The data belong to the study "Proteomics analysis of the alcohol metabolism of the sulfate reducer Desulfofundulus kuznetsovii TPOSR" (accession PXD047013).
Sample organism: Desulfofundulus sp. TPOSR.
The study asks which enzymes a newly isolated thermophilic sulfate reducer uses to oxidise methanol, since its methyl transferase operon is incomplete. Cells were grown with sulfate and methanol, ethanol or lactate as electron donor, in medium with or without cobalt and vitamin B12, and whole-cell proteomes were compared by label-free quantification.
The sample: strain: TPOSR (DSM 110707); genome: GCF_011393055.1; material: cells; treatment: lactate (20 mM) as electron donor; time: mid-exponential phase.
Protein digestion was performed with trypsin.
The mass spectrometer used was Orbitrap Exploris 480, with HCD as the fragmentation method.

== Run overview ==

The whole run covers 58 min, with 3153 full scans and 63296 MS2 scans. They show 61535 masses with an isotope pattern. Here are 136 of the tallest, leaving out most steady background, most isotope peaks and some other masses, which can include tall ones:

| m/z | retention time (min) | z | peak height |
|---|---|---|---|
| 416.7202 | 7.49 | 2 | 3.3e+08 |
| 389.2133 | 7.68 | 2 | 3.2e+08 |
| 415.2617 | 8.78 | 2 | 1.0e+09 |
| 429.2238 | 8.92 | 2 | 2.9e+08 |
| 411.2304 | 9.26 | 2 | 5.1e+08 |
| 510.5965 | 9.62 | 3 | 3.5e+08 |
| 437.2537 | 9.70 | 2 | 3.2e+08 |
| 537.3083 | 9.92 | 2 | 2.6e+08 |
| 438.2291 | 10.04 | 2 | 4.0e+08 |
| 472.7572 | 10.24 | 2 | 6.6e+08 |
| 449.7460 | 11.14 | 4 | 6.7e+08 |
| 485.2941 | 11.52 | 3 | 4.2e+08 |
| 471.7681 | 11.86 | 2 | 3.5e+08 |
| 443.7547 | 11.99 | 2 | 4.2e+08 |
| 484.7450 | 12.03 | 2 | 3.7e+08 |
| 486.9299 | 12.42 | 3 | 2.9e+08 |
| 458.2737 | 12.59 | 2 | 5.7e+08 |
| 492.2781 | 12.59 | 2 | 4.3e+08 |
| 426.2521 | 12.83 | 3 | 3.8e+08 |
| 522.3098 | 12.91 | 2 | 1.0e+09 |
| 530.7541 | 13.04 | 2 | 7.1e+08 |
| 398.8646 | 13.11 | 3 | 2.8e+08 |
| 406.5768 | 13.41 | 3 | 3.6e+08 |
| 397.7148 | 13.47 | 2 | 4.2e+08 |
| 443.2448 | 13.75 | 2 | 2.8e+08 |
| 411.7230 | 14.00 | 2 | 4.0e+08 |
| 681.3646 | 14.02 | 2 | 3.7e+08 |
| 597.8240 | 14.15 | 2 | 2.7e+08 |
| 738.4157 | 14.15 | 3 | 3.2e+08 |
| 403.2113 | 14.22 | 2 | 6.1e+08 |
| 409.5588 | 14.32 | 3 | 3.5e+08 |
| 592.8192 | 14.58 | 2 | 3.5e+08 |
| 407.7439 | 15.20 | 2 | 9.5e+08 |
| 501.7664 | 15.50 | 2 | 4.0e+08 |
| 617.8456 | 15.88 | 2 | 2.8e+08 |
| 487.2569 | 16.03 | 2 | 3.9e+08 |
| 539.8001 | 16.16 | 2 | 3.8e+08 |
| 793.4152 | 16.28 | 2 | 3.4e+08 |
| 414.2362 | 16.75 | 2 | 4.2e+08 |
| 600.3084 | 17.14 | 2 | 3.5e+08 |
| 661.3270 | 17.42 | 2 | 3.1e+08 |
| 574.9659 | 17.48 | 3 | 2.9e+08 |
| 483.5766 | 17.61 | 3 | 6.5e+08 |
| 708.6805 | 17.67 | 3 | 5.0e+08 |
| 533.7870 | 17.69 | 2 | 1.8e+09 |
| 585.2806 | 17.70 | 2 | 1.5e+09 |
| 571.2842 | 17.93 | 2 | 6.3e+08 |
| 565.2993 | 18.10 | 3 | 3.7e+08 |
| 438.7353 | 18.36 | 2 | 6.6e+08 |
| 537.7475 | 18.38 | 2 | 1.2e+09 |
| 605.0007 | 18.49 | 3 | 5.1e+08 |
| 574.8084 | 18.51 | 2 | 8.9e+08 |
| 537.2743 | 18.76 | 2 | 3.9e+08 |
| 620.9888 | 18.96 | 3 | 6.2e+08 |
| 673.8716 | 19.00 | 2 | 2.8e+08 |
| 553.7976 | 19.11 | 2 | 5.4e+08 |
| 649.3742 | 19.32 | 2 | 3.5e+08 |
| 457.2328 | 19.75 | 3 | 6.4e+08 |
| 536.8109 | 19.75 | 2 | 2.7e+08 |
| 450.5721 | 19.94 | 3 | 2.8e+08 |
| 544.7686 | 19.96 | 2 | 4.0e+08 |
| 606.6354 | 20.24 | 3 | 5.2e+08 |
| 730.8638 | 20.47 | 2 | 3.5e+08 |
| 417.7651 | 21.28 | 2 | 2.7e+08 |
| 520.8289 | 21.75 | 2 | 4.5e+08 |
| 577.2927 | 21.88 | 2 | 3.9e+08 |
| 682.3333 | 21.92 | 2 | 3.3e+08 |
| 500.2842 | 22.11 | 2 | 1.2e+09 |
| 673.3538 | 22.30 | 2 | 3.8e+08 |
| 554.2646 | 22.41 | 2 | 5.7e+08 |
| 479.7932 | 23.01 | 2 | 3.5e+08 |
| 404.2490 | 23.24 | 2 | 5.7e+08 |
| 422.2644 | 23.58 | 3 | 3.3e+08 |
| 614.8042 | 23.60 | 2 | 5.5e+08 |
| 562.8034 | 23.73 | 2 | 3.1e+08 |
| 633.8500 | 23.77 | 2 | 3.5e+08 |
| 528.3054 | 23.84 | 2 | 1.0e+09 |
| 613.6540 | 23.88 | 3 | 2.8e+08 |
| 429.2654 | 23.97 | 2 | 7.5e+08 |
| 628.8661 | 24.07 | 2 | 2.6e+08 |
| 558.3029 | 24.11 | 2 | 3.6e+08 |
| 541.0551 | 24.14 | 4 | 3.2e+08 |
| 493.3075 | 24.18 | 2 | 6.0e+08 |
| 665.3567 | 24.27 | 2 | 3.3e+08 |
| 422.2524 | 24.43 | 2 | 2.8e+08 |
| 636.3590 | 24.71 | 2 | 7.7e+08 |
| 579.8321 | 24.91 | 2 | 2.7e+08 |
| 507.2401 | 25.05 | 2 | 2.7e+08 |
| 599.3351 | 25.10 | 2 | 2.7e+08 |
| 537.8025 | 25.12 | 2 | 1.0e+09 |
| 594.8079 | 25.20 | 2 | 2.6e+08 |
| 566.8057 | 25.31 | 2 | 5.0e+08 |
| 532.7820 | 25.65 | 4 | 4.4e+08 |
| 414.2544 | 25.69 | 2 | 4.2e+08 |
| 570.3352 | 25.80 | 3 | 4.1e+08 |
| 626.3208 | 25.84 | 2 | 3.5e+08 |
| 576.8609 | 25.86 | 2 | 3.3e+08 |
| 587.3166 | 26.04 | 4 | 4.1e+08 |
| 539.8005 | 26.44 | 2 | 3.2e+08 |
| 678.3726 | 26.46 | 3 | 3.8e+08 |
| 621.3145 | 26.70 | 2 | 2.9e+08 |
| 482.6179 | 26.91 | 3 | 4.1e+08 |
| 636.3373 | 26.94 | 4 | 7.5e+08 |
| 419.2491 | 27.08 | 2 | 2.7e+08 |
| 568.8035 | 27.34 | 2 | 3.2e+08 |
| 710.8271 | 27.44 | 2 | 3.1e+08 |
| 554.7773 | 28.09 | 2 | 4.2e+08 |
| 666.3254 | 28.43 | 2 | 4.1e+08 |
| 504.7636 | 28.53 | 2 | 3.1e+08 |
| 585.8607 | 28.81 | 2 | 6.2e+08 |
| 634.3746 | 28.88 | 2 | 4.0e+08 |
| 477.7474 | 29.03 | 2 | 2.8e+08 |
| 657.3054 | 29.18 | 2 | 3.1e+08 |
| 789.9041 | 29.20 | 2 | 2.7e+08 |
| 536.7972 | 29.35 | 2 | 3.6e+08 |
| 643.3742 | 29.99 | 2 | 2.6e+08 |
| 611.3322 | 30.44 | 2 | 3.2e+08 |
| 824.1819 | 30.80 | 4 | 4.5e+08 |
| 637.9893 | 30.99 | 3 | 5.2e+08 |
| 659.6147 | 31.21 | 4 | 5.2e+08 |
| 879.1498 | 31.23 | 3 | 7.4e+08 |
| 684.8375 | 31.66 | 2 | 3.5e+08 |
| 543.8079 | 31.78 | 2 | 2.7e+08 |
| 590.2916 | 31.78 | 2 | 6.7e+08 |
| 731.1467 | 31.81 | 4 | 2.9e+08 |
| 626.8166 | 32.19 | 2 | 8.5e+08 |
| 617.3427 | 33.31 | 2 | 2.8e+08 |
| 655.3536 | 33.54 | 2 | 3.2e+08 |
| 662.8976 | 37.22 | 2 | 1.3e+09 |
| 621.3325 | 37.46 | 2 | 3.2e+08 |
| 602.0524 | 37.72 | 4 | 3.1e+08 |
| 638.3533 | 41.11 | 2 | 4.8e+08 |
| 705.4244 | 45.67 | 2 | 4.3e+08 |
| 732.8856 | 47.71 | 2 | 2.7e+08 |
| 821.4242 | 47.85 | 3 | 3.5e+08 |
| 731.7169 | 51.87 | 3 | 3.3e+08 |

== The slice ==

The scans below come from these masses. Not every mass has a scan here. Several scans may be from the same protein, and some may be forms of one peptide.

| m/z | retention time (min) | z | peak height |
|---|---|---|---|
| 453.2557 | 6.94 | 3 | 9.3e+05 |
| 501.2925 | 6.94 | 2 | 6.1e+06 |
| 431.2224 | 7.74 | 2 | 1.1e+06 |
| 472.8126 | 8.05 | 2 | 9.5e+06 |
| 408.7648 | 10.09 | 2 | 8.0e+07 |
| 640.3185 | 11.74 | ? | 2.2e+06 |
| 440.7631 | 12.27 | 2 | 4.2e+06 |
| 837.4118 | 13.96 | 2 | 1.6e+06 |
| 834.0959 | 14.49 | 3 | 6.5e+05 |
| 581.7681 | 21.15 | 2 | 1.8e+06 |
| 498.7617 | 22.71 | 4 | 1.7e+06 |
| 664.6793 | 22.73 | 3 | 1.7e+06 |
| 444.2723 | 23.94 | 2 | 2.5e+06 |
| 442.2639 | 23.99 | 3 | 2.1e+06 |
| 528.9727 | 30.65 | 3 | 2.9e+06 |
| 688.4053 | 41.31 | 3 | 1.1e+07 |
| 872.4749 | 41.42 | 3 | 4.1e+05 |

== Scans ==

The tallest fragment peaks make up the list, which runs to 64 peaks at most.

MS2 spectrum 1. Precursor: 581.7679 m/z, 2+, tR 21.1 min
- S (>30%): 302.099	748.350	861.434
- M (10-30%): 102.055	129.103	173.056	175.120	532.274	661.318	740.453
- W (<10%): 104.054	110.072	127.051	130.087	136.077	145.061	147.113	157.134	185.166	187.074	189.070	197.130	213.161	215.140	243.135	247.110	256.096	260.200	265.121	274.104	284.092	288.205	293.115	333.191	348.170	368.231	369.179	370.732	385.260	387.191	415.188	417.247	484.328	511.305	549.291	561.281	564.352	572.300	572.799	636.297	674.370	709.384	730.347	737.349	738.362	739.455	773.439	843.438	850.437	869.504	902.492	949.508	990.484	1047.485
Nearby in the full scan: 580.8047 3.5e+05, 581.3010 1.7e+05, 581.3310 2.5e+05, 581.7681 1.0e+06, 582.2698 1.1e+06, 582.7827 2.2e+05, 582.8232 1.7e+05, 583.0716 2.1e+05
Ions assigned: 175.12 y1, 288.21 y2, 417.25 y3, 532.27 y4, 661.32 y5, 748.35 y6, 861.43 y7, 990.48 y8, 173.06 b2, 302.10 b3, 415.19 b4, 284.09 b3-H2O, 145.06 a2, 274.10 a3, 387.19 a4, 187.07 internal GE, 215.14 internal EI-CO, 243.14 internal EI, 102.06 immonium E
Proposed sequence: N(+0.98)GEISEDELR (confidence 0.99)
From: Ribosome-recycling factor (frr, A0A1M6B384, Desulfofundulus thermosubterraneus)

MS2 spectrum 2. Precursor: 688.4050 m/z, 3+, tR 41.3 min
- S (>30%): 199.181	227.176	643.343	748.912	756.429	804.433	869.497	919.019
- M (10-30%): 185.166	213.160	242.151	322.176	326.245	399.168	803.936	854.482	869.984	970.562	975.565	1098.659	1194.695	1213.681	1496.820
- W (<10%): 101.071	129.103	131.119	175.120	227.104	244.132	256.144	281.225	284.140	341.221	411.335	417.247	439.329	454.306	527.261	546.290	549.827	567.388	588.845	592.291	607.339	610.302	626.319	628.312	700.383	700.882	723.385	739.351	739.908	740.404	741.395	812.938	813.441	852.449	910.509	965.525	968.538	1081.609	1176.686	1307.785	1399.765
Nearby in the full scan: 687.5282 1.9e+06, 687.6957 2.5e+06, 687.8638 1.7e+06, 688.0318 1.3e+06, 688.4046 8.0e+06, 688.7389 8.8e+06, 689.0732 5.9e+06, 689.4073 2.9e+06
Ions assigned: 175.12 y1, 417.25 y3, 546.29 y4, 643.34 y5, 322.18 y5^2+, 756.43 y6, 970.56 y8, 1098.66 y9, 549.83 y9^2+, 1213.68 y10, 1399.77 y11, 700.38 y11^2+, 1496.82 y12, 748.91 y12^2+, 812.94 y13^2+, 919.02 y15^2+, 975.57 y16^2+, 227.18 b2, 326.25 b3, 439.33 b4, 567.39 b5, 1194.70 b10, 1307.79 b11, 626.32 y5-NH3, 739.91 y12-H2O^2+, 740.40 y12-NH3^2+, 803.94 y13-H2O^2+, 804.43 y13-NH3^2+, 910.51 y15-NH3^2+, 1176.69 b10-H2O, 588.85 b10-H2O^2+, 199.18 a2, 411.34 a4, 185.17 internal LV-CO, 213.16 internal LV, 227.10 internal PE, 242.15 internal IQ, 244.13 internal DK, 256.14 internal PW-CO, 284.14 internal PW, 341.22 internal VIQ, 399.17 internal PWD, 454.31 internal LVIQ, 527.26 internal PWDK, 628.31 internal PWDKT, 741.40 internal PWDKTI, 101.07 immonium Q, 700.88 y11^2+ 13C, 813.44 y13^2+ 13C
Proposed sequence: LLVIQPWDKTILPEIER (confidence 0.99)
From: Ribosome-recycling factor (frr, A0A1M6B384, Desulfofundulus thermosubterraneus)

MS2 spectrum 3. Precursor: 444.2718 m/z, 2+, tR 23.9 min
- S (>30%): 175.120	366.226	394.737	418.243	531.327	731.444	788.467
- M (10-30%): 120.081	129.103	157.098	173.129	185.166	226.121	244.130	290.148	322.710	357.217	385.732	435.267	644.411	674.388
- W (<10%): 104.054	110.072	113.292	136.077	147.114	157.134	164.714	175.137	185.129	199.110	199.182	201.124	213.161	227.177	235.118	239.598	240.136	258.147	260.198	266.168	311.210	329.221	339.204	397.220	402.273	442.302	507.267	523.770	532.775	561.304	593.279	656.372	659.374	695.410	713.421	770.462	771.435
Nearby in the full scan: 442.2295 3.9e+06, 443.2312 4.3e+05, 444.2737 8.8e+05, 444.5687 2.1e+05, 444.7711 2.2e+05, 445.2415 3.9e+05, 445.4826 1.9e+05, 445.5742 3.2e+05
Ions assigned: 175.12 y1, 290.15 y2, 531.33 y4, 266.17 y4^2+, 788.47 y7, 394.74 y7^2+, 201.12 b2, 258.15 b3, 357.22 b4, 713.42 b7, 770.46 y7-H2O, 771.44 y7-NH3, 385.73 y7-H2O^2+, 240.14 b3-H2O, 339.20 b4-H2O, 695.41 b7-H2O, 173.13 a2, 329.22 a4, 435.27 prec-H2O^2+, 129.10 internal GV-CO, 157.10 internal GV
Proposed sequence: VTGVKLDR (confidence 0.80) or something unlisted (confidence 0.20)
From: SLH domain-containing protein (GFC01_13520, A0A6N7IVT9, Desulfofundulus thermobenzoicus), if the peptide is right

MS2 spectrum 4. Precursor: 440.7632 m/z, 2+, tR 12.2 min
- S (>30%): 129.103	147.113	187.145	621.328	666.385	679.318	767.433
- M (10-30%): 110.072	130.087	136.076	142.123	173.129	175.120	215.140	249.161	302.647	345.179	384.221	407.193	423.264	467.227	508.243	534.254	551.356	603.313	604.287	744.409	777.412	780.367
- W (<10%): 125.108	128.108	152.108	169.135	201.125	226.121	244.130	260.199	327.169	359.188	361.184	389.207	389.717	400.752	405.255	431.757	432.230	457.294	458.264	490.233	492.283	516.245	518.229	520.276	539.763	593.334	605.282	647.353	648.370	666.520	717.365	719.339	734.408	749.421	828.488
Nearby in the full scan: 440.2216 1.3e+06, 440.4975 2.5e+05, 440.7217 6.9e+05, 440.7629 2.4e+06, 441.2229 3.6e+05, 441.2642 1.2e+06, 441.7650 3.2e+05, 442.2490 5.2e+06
Ions assigned: 147.11 y1, 260.20 y2, 423.26 y3, 551.36 y4, 666.39 y5, 767.43 y6, 384.22 y6^2+, 215.14 b2, 458.26 b4, 621.33 b5, 734.41 b6, 129.10 y1-H2O, 130.09 y1-NH3, 405.26 y3-H2O, 648.37 y5-H2O, 749.42 y6-H2O, 603.31 b5-H2O, 187.15 a2, 593.33 a5, 431.76 prec-H2O^2+, 244.13 internal DK, 327.17 internal TDK-H2O, 345.18 internal TDK, 407.19 internal DKY, 508.24 internal TDKY, 520.28 internal DKYI, 136.08 immonium Y
Proposed sequence: LTDKYIK (confidence 0.95)
From: Ribosome-recycling factor (frr, A0A1M6B384, Desulfofundulus thermosubterraneus)

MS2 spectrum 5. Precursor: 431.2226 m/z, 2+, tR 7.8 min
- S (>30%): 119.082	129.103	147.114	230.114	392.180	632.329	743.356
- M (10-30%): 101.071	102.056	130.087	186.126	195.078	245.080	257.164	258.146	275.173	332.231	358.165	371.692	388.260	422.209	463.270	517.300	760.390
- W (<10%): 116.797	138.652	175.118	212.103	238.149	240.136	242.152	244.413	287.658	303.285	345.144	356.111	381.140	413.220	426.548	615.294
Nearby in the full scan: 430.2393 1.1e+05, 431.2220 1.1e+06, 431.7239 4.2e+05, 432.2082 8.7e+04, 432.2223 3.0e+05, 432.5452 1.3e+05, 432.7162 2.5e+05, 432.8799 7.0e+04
Ions assigned: 147.11 y1, 275.17 y2, 388.26 y3, 517.30 y4, 632.33 y5, 760.39 y6, 230.11 b2, 345.14 b3, 129.10 y1-H2O, 130.09 y1-NH3, 257.16 y2-H2O, 258.15 y2-NH3, 615.29 y5-NH3, 743.36 y6-NH3, 371.69 y6-H2O^2+, 212.10 b2-H2O, 422.21 prec-H2O^2+, 242.15 internal IQ, 245.08 internal DE, 358.17 internal DEI, 101.07 immonium Q, 102.06 immonium E
Proposed sequence: TQDEIQK (confidence 0.99)
From: Ribosome-recycling factor (frr, A0A1M6B384, Desulfofundulus thermosubterraneus)

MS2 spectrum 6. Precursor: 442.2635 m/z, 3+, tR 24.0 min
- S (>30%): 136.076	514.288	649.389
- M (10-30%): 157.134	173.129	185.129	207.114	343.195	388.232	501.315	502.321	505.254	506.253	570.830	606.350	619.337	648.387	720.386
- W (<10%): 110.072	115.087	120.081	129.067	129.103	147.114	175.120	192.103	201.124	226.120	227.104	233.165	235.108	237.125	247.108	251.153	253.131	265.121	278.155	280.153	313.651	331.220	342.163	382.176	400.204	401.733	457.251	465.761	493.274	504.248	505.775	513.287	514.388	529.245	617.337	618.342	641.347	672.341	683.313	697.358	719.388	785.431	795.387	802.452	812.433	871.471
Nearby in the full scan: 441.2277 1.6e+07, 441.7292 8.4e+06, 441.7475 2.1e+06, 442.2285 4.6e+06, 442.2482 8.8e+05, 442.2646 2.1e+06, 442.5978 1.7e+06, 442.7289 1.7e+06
Ions assigned: 175.12 y1, 331.22 y2, 802.45 y6, 401.73 y6^2+, 465.76 y7^2+, 514.29 y8^2+, 343.20 y8^3+, 570.83 y9^2+, 606.35 y10^2+, 185.13 b2, 672.34 y5-NH3, 785.43 y6-NH3, 457.25 y7-NH3^2+, 505.78 y8-NH3^2+, 157.13 a2, 697.36 internal PQLTQE
Proposed sequence: LAIPQLTQERR (confidence 0.99)
From: Ribosome-recycling factor (frr, A0A1M6B384, Desulfofundulus thermosubterraneus)
Looks chimeric with: AYFIVNR [z=2] - 235.11 b2, 382.18 b3, 388.23 y3, 501.32 y4, 648.39 y5

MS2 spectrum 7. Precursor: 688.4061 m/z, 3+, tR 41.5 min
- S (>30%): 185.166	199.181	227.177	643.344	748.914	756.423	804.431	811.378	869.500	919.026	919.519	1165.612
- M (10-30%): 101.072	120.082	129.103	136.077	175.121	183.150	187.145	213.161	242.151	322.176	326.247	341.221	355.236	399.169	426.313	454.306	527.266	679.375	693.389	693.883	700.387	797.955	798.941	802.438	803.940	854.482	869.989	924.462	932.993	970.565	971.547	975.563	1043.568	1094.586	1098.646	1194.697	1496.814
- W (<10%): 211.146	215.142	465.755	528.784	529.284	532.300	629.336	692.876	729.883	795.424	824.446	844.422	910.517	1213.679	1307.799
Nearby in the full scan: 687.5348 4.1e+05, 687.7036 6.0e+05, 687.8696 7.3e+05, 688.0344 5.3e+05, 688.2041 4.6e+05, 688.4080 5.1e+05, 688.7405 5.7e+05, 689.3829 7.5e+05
Same precursor as scan 2 and at about the same time. The peaks in common include scan 2's y8, y9, y10, y11^2+, y12, y12^2+, y15^2+ and y16^2+.
Ions assigned: 175.12 y1, 643.34 y5, 322.18 y5^2+, 756.42 y6, 970.57 y8, 1098.65 y9, 1213.68 y10, 700.39 y11^2+, 1496.81 y12, 748.91 y12^2+, 919.03 y15^2+, 975.56 y16^2+, 227.18 b2, 326.25 b3, 1194.70 b10, 1307.80 b11, 803.94 y13-H2O^2+, 804.43 y13-NH3^2+, 910.52 y15-NH3^2+, 199.18 a2, 183.15 internal LP-CO, 187.15 internal TI-CO, 211.15 internal LP, 215.14 internal TI, 242.15 internal IQ, 399.17 internal PWD, 527.27 internal PWDK, 101.07 immonium Q
Proposed sequence: LLVIQPWDKTILPEIER (confidence 0.99)
From: Ribosome-recycling factor (frr, A0A1M6B384, Desulfofundulus thermosubterraneus)
Looks chimeric with: VLAGLIPDFYGGR [z=2] - 213.16 b2, 341.22 b4, 454.31 b5, 811.38 y7, 924.46 y8, 1165.61 y11

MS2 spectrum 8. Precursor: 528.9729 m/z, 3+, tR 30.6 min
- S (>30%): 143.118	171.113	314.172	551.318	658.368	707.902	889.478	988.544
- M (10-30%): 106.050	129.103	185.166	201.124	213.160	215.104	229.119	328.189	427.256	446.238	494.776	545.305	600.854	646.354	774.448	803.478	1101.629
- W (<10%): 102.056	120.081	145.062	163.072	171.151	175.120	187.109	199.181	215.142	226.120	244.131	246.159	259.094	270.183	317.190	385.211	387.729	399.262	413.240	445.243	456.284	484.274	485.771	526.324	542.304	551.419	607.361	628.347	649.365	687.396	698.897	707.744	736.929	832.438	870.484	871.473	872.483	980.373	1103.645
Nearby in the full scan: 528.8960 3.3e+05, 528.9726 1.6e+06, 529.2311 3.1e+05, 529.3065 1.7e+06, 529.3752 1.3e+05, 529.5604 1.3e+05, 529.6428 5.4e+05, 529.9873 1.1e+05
Ions assigned: 175.12 y1, 246.16 y2, 317.19 y3, 446.24 y4, 988.54 y9, 494.78 y9^2+, 1101.63 y10, 551.32 y10^2+, 600.85 y11^2+, 658.37 y12^2+, 707.90 y13^2+, 171.11 b2, 270.18 b3, 385.21 b4, 484.27 b5, 485.77 y9-H2O^2+, 649.37 y12-H2O^2+, 698.90 y13-H2O^2+, 143.12 a2, 456.28 a5, 185.17 internal VL-CO, 187.11 internal VD-CO, 213.16 internal VL, 215.10 internal VD, 215.14 internal LT, 314.17 internal VVD, 328.19 internal DVL, 413.24 internal VVDV, 427.26 internal VDVL, 102.06 immonium E
Proposed sequence: AVVDVLTAKT(+27.99)LEAAR (confidence 0.50) or AVVDVLT(+27.99)AKTLEAAR (confidence 0.35)
Localization is not certain.
From: tRNA N6-adenosine threonylcarbamoyltransferase (tsaD, A0A6N7ILW0, Desulfofundulus thermobenzoicus)

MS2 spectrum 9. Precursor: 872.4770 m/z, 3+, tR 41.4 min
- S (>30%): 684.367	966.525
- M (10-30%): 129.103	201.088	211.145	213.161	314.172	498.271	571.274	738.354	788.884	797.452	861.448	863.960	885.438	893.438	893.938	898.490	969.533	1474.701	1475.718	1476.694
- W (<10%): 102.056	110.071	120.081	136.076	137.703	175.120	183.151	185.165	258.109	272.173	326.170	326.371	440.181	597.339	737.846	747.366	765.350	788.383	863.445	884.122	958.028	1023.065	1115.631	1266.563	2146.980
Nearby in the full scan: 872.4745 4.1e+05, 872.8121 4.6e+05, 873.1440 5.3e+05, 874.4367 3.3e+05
Ions assigned: 175.12 y1, 272.17 y2, 498.27 y4, 597.34 y5, 684.37 y6, 797.45 y7, 898.49 y8, 969.53 y9, 213.16 b2, 185.17 a2, 326.17 internal VPE, 102.06 immonium E, 136.08 immonium Y
Proposed sequence: VLVSYYGTPTPINQLATISVPEPR (confidence 0.90)
From: Ribosome-recycling factor (frr, A0A1M6B384, Desulfofundulus thermosubterraneus)

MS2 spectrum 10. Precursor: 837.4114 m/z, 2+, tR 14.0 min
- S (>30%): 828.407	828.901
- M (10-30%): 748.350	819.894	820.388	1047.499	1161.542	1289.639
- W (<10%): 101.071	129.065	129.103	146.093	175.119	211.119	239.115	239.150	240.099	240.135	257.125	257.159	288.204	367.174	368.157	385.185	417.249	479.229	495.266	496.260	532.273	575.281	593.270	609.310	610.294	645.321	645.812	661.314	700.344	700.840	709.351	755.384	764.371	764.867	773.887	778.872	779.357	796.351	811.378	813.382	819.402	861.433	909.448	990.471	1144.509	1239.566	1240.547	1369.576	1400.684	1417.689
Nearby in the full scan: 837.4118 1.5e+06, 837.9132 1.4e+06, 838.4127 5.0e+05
Against scan 1, this peptide measures about 511.29 Da heavier. Recurring here: that scan's y1, y2, y3, y4, y5, y6, y7 and y8. Shifted by that mass: scan 1's b3 to 813.38 (b7 here).
Ions assigned: 175.12 y1, 288.20 y2, 417.25 y3, 532.27 y4, 661.31 y5, 748.35 y6, 861.43 y7, 990.47 y8, 1047.50 y9, 1161.54 y10, 1289.64 y11, 645.32 y11^2+, 1417.69 y12, 709.35 y12^2+, 257.13 b2, 385.19 b3, 813.38 b7, 1144.51 y10-NH3, 1400.68 y12-NH3, 700.34 y12-H2O^2+, 700.84 y12-NH3^2+, 764.37 y13-H2O^2+, 764.87 y13-NH3^2+, 239.12 b2-H2O, 240.10 b2-NH3, 367.17 b3-H2O, 368.16 b3-NH3, 495.27 b4-H2O, 609.31 b5-H2O, 610.29 b5-NH3, 796.35 b7-NH3, 909.45 b8-NH3, 1239.57 b11-H2O, 1240.55 b11-NH3, 1369.58 b12-NH3, 101.07 a1, 828.41 prec-H2O^2+, 828.90 prec-NH3^2+, 257.16 internal QK
Proposed sequence: QQQKNGEISEDELR (confidence 0.99)
From: Ribosome-recycling factor (frr, A0A1M6B384, Desulfofundulus thermosubterraneus)

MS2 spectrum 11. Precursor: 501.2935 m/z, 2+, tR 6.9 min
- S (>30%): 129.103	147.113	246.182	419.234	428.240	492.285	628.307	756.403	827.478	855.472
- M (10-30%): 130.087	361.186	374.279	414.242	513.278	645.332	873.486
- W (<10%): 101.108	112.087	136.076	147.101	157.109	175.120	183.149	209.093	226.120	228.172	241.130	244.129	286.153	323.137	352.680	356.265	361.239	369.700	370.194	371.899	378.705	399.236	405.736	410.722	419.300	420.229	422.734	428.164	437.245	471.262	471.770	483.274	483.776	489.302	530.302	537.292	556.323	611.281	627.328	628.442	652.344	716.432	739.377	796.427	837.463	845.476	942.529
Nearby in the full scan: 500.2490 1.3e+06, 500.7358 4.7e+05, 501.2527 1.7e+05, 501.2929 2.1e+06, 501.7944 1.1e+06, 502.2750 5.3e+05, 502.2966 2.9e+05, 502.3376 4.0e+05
Ions assigned: 147.11 y1, 246.18 y2, 374.28 y3, 489.30 y4, 716.43 y6, 845.48 y7, 286.15 b2, 399.24 b3, 513.28 b4, 628.31 b5, 756.40 b6, 378.71 b6^2+, 855.47 b7, 428.24 b7^2+, 129.10 y1-H2O, 130.09 y1-NH3, 228.17 y2-H2O, 356.27 y3-H2O, 611.28 b5-NH3, 739.38 b6-NH3, 369.70 b6-H2O^2+, 370.19 b6-NH3^2+, 837.46 b7-H2O, 419.23 b7-H2O^2+, 827.48 a7, 492.29 prec-H2O^2+, 244.13 internal DK, 101.11 immonium K, 112.09 immonium R-NH3
Proposed sequence: RELNDKVK (confidence 0.99)
From: Ribosome-recycling factor (frr, A0A1M6B384, Desulfofundulus thermosubterraneus)

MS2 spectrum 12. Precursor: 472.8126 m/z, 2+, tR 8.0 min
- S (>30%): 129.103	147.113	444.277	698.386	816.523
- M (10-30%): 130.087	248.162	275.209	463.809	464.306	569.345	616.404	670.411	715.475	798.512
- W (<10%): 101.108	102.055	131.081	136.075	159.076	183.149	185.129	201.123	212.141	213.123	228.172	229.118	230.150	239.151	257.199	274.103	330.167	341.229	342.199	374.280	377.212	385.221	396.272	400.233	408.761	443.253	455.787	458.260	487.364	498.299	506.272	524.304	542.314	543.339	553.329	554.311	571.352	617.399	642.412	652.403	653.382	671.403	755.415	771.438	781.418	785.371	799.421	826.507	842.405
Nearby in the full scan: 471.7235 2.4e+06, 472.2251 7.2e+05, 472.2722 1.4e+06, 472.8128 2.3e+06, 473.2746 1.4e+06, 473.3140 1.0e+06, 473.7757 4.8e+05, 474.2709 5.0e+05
Ions assigned: 147.11 y1, 275.21 y2, 374.28 y3, 487.36 y4, 616.40 y5, 715.48 y6, 816.52 y7, 408.76 y7^2+, 230.15 b2, 458.26 b4, 571.35 b5, 670.41 b6, 798.51 b7, 129.10 y1-H2O, 130.09 y1-NH3, 257.20 y2-H2O, 212.14 b2-H2O, 213.12 b2-NH3, 553.33 b5-H2O, 554.31 b5-NH3, 652.40 b6-H2O, 653.38 b6-NH3, 101.11 a1, 463.81 prec-H2O^2+, 464.31 prec-NH3^2+, 201.12 internal TV, 228.17 internal VK, 229.12 internal VE, 330.17 internal TVE, 443.25 internal TVEL, 102.06 immonium E
Proposed sequence: KTVELVKK (confidence 0.99)
From: Ribosome-recycling factor (frr, A0A1M6B384, Desulfofundulus thermosubterraneus)

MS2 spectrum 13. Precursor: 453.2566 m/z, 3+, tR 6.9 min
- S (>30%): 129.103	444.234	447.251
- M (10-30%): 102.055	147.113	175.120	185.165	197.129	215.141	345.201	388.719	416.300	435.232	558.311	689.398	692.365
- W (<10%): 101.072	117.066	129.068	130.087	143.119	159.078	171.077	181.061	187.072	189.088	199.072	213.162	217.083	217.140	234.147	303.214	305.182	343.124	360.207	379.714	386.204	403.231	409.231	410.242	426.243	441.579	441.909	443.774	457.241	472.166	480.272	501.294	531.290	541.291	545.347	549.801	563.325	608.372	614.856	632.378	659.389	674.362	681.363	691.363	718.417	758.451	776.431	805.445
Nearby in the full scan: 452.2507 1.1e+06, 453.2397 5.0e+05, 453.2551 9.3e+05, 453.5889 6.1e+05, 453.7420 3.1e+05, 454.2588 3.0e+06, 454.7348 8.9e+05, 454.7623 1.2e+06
Ions assigned: 147.11 y1, 403.23 y3, 531.29 y4, 659.39 y5, 758.45 y6, 443.77 y7^2+, 501.29 y8^2+, 558.31 y9^2+, 614.86 y10^2+, 410.24 y10^3+, 129.10 y1-H2O, 130.09 y1-NH3, 386.20 y3-NH3, 549.80 y9-NH3^2+, 681.36 b6-H2O, 102.06 a1, 215.14 a2, 447.25 prec-H2O^3+, 457.24 internal NDKV, 101.07 immonium Q
Proposed sequence: ELNDKVKQQQK (confidence 0.99)
From: Ribosome-recycling factor (frr, A0A1M6B384, Desulfofundulus thermosubterraneus)

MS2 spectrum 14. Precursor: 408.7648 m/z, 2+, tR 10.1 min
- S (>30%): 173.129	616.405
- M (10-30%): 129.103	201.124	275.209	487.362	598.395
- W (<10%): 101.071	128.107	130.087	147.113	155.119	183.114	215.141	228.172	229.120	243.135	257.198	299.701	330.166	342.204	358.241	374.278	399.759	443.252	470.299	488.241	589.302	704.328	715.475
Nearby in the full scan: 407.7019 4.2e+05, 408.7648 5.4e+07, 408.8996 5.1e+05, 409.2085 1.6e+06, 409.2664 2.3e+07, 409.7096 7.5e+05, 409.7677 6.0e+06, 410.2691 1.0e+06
Relative to scan 12, this peptide measures about 128.10 Da lighter. Recurring here: that scan's y1, y2, y3, y4, y5 and y6. Moved by the same mass: that scan's b4 to 330.17 (b3 here), b5 to 443.25 (b4 here).
Ions assigned: 147.11 y1, 275.21 y2, 374.28 y3, 487.36 y4, 616.41 y5, 715.48 y6, 358.24 y6^2+, 201.12 b2, 330.17 b3, 443.25 b4, 129.10 y1-H2O, 130.09 y1-NH3, 257.20 y2-H2O, 598.40 y5-H2O, 299.70 y5-H2O^2+, 183.11 b2-H2O, 173.13 a2, 399.76 prec-H2O^2+, 215.14 internal EL-CO, 228.17 internal VK, 229.12 internal VE, 243.14 internal EL, 342.20 internal VEL, 470.30 internal ELVK
Proposed sequence: TVELVKK (confidence 0.99)
From: Ribosome-recycling factor (frr, A0A1M6B384, Desulfofundulus thermosubterraneus)

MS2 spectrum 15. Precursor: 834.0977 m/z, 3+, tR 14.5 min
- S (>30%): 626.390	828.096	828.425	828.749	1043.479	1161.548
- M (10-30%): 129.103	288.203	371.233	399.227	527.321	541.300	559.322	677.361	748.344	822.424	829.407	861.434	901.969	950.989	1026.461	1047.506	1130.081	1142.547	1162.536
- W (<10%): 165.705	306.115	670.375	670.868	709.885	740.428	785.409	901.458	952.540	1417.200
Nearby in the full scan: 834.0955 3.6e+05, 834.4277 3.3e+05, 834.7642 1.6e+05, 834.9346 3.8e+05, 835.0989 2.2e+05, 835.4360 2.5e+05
Against scan 10, this peptide measures about 826.46 Da heavier. Shared peaks include that scan's y2, y6, y7, y9 and y10.
Ions assigned: 288.20 y2, 748.34 y6, 861.43 y7, 1047.51 y9, 1161.55 y10, 901.46 y15^2+, 950.99 y16^2+, 670.38 b11^2+, 828.10 prec-H2O^3+, 828.43 prec-NH3^3+
Proposed sequence: ELNDKVKQQQKNGEISEDELR (confidence 0.90)
From: Ribosome-recycling factor (frr, A0A1M6B384, Desulfofundulus thermosubterraneus)

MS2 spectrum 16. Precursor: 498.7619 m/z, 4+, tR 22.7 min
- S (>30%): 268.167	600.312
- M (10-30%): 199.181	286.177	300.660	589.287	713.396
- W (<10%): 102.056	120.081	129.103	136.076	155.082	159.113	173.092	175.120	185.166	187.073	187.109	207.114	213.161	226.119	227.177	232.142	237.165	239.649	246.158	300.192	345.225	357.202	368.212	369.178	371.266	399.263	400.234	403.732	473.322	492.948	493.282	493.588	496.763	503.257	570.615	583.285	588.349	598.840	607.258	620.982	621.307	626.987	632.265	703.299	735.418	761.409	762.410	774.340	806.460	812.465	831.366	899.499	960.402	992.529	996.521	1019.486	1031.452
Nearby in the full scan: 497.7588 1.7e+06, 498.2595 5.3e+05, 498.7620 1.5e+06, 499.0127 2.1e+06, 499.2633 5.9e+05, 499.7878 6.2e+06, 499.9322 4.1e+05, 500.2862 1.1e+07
Ions assigned: 175.12 y1, 246.16 y2, 345.23 y3, 473.32 y4, 237.17 y4^2+, 588.35 y5, 735.42 y6, 368.21 y6^2+, 806.46 y7, 403.73 y7^2+, 992.53 y9, 496.76 y9^2+, 589.29 y17^3+, 626.99 y18^3+, 227.18 b2, 199.18 a2, 996.52 prec^2+, 102.06 immonium E, 120.08 immonium F
Proposed sequence: LLGSTRDDAAGEAFDKVAR (confidence 0.99)
From: tRNA N6-adenosine threonylcarbamoyltransferase (tsaD, A0A6N7ILW0, Desulfofundulus thermobenzoicus)

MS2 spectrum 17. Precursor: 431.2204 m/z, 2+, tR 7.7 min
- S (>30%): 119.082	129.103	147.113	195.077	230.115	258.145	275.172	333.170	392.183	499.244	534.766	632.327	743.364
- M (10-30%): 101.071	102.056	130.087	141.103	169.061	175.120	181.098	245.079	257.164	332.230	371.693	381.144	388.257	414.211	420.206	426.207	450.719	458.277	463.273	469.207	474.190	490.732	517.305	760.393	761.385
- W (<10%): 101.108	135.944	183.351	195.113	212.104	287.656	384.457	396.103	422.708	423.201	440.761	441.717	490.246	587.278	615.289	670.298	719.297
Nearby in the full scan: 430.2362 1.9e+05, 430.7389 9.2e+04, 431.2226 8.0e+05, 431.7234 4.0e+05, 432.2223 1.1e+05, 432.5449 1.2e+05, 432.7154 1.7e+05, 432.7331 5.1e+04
Same precursor as scan 5 and at about the same time. The peaks in common include that scan's b2, y1, y2, y3, y4, y5 and y6.
Ions assigned: 147.11 y1, 275.17 y2, 388.26 y3, 517.31 y4, 632.33 y5, 760.39 y6, 230.12 b2, 474.19 b4, 587.28 b5, 129.10 y1-H2O, 130.09 y1-NH3, 257.16 y2-H2O, 258.15 y2-NH3, 615.29 y5-NH3, 743.36 y6-NH3, 371.69 y6-H2O^2+, 212.10 b2-H2O, 422.71 prec-NH3^2+, 101.07 immonium Q, 101.11 immonium K, 102.06 immonium E
Proposed sequence: TQDEIQK (confidence 0.99)
From: Ribosome-recycling factor (frr, A0A1M6B384, Desulfofundulus thermosubterraneus)

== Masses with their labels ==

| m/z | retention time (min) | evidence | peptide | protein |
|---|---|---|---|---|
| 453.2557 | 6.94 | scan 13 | ELNDKVKQQQK | frr |
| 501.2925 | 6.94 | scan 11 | RELNDKVK | frr |
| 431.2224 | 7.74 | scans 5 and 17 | TQDEIQK | frr |
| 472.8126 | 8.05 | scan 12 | KTVELVKK | frr |
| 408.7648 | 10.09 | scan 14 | TVELVKK | frr |
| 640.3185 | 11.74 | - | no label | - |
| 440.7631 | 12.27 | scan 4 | LTDKYIK | frr |
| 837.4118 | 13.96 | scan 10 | QQQKNGEISEDELR | frr |
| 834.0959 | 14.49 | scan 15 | ELNDKVKQQQKNGEISEDELR | frr |
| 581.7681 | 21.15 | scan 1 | N(+0.98)GEISEDELR | frr |
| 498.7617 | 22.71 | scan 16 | LLGSTRDDAAGEAFDKVAR | tsaD |
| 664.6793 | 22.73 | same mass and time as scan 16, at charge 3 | LLGSTRDDAAGEAFDKVAR | tsaD |
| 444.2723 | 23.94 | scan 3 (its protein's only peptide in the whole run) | VTGVKLDR (uncertain) | SLH domain-containing protein (A0A6N7IVT9), if the peptide is right (rests on one peptide) |
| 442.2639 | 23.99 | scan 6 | LAIPQLTQERR | frr |
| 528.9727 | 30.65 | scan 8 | AVVDVLTAKT(+27.99)LEAAR (site uncertain) | tsaD |
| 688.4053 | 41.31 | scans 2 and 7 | LLVIQPWDKTILPEIER | frr |
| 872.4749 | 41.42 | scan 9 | VLVSYYGTPTPINQLATISVPEPR | frr |

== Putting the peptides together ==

- Scans 1, 2, 4, 5, 6, 7, 9, 10, 11, 12, 13, 14, 15 and 17: 12 peptides of Ribosome-recycling factor (frr, A0A1M6B384, Desulfofundulus thermosubterraneus). These scans cover residues 16-23, 41-81, 101-111, 134-155 and 157-170 of its 186 residues.
- Scans 8 and 16: 2 peptides of tRNA N6-adenosine threonylcarbamoyltransferase (tsaD, A0A6N7ILW0, Desulfofundulus thermobenzoicus). These scans cover residues 155-173 and 246-260 of its 338 residues.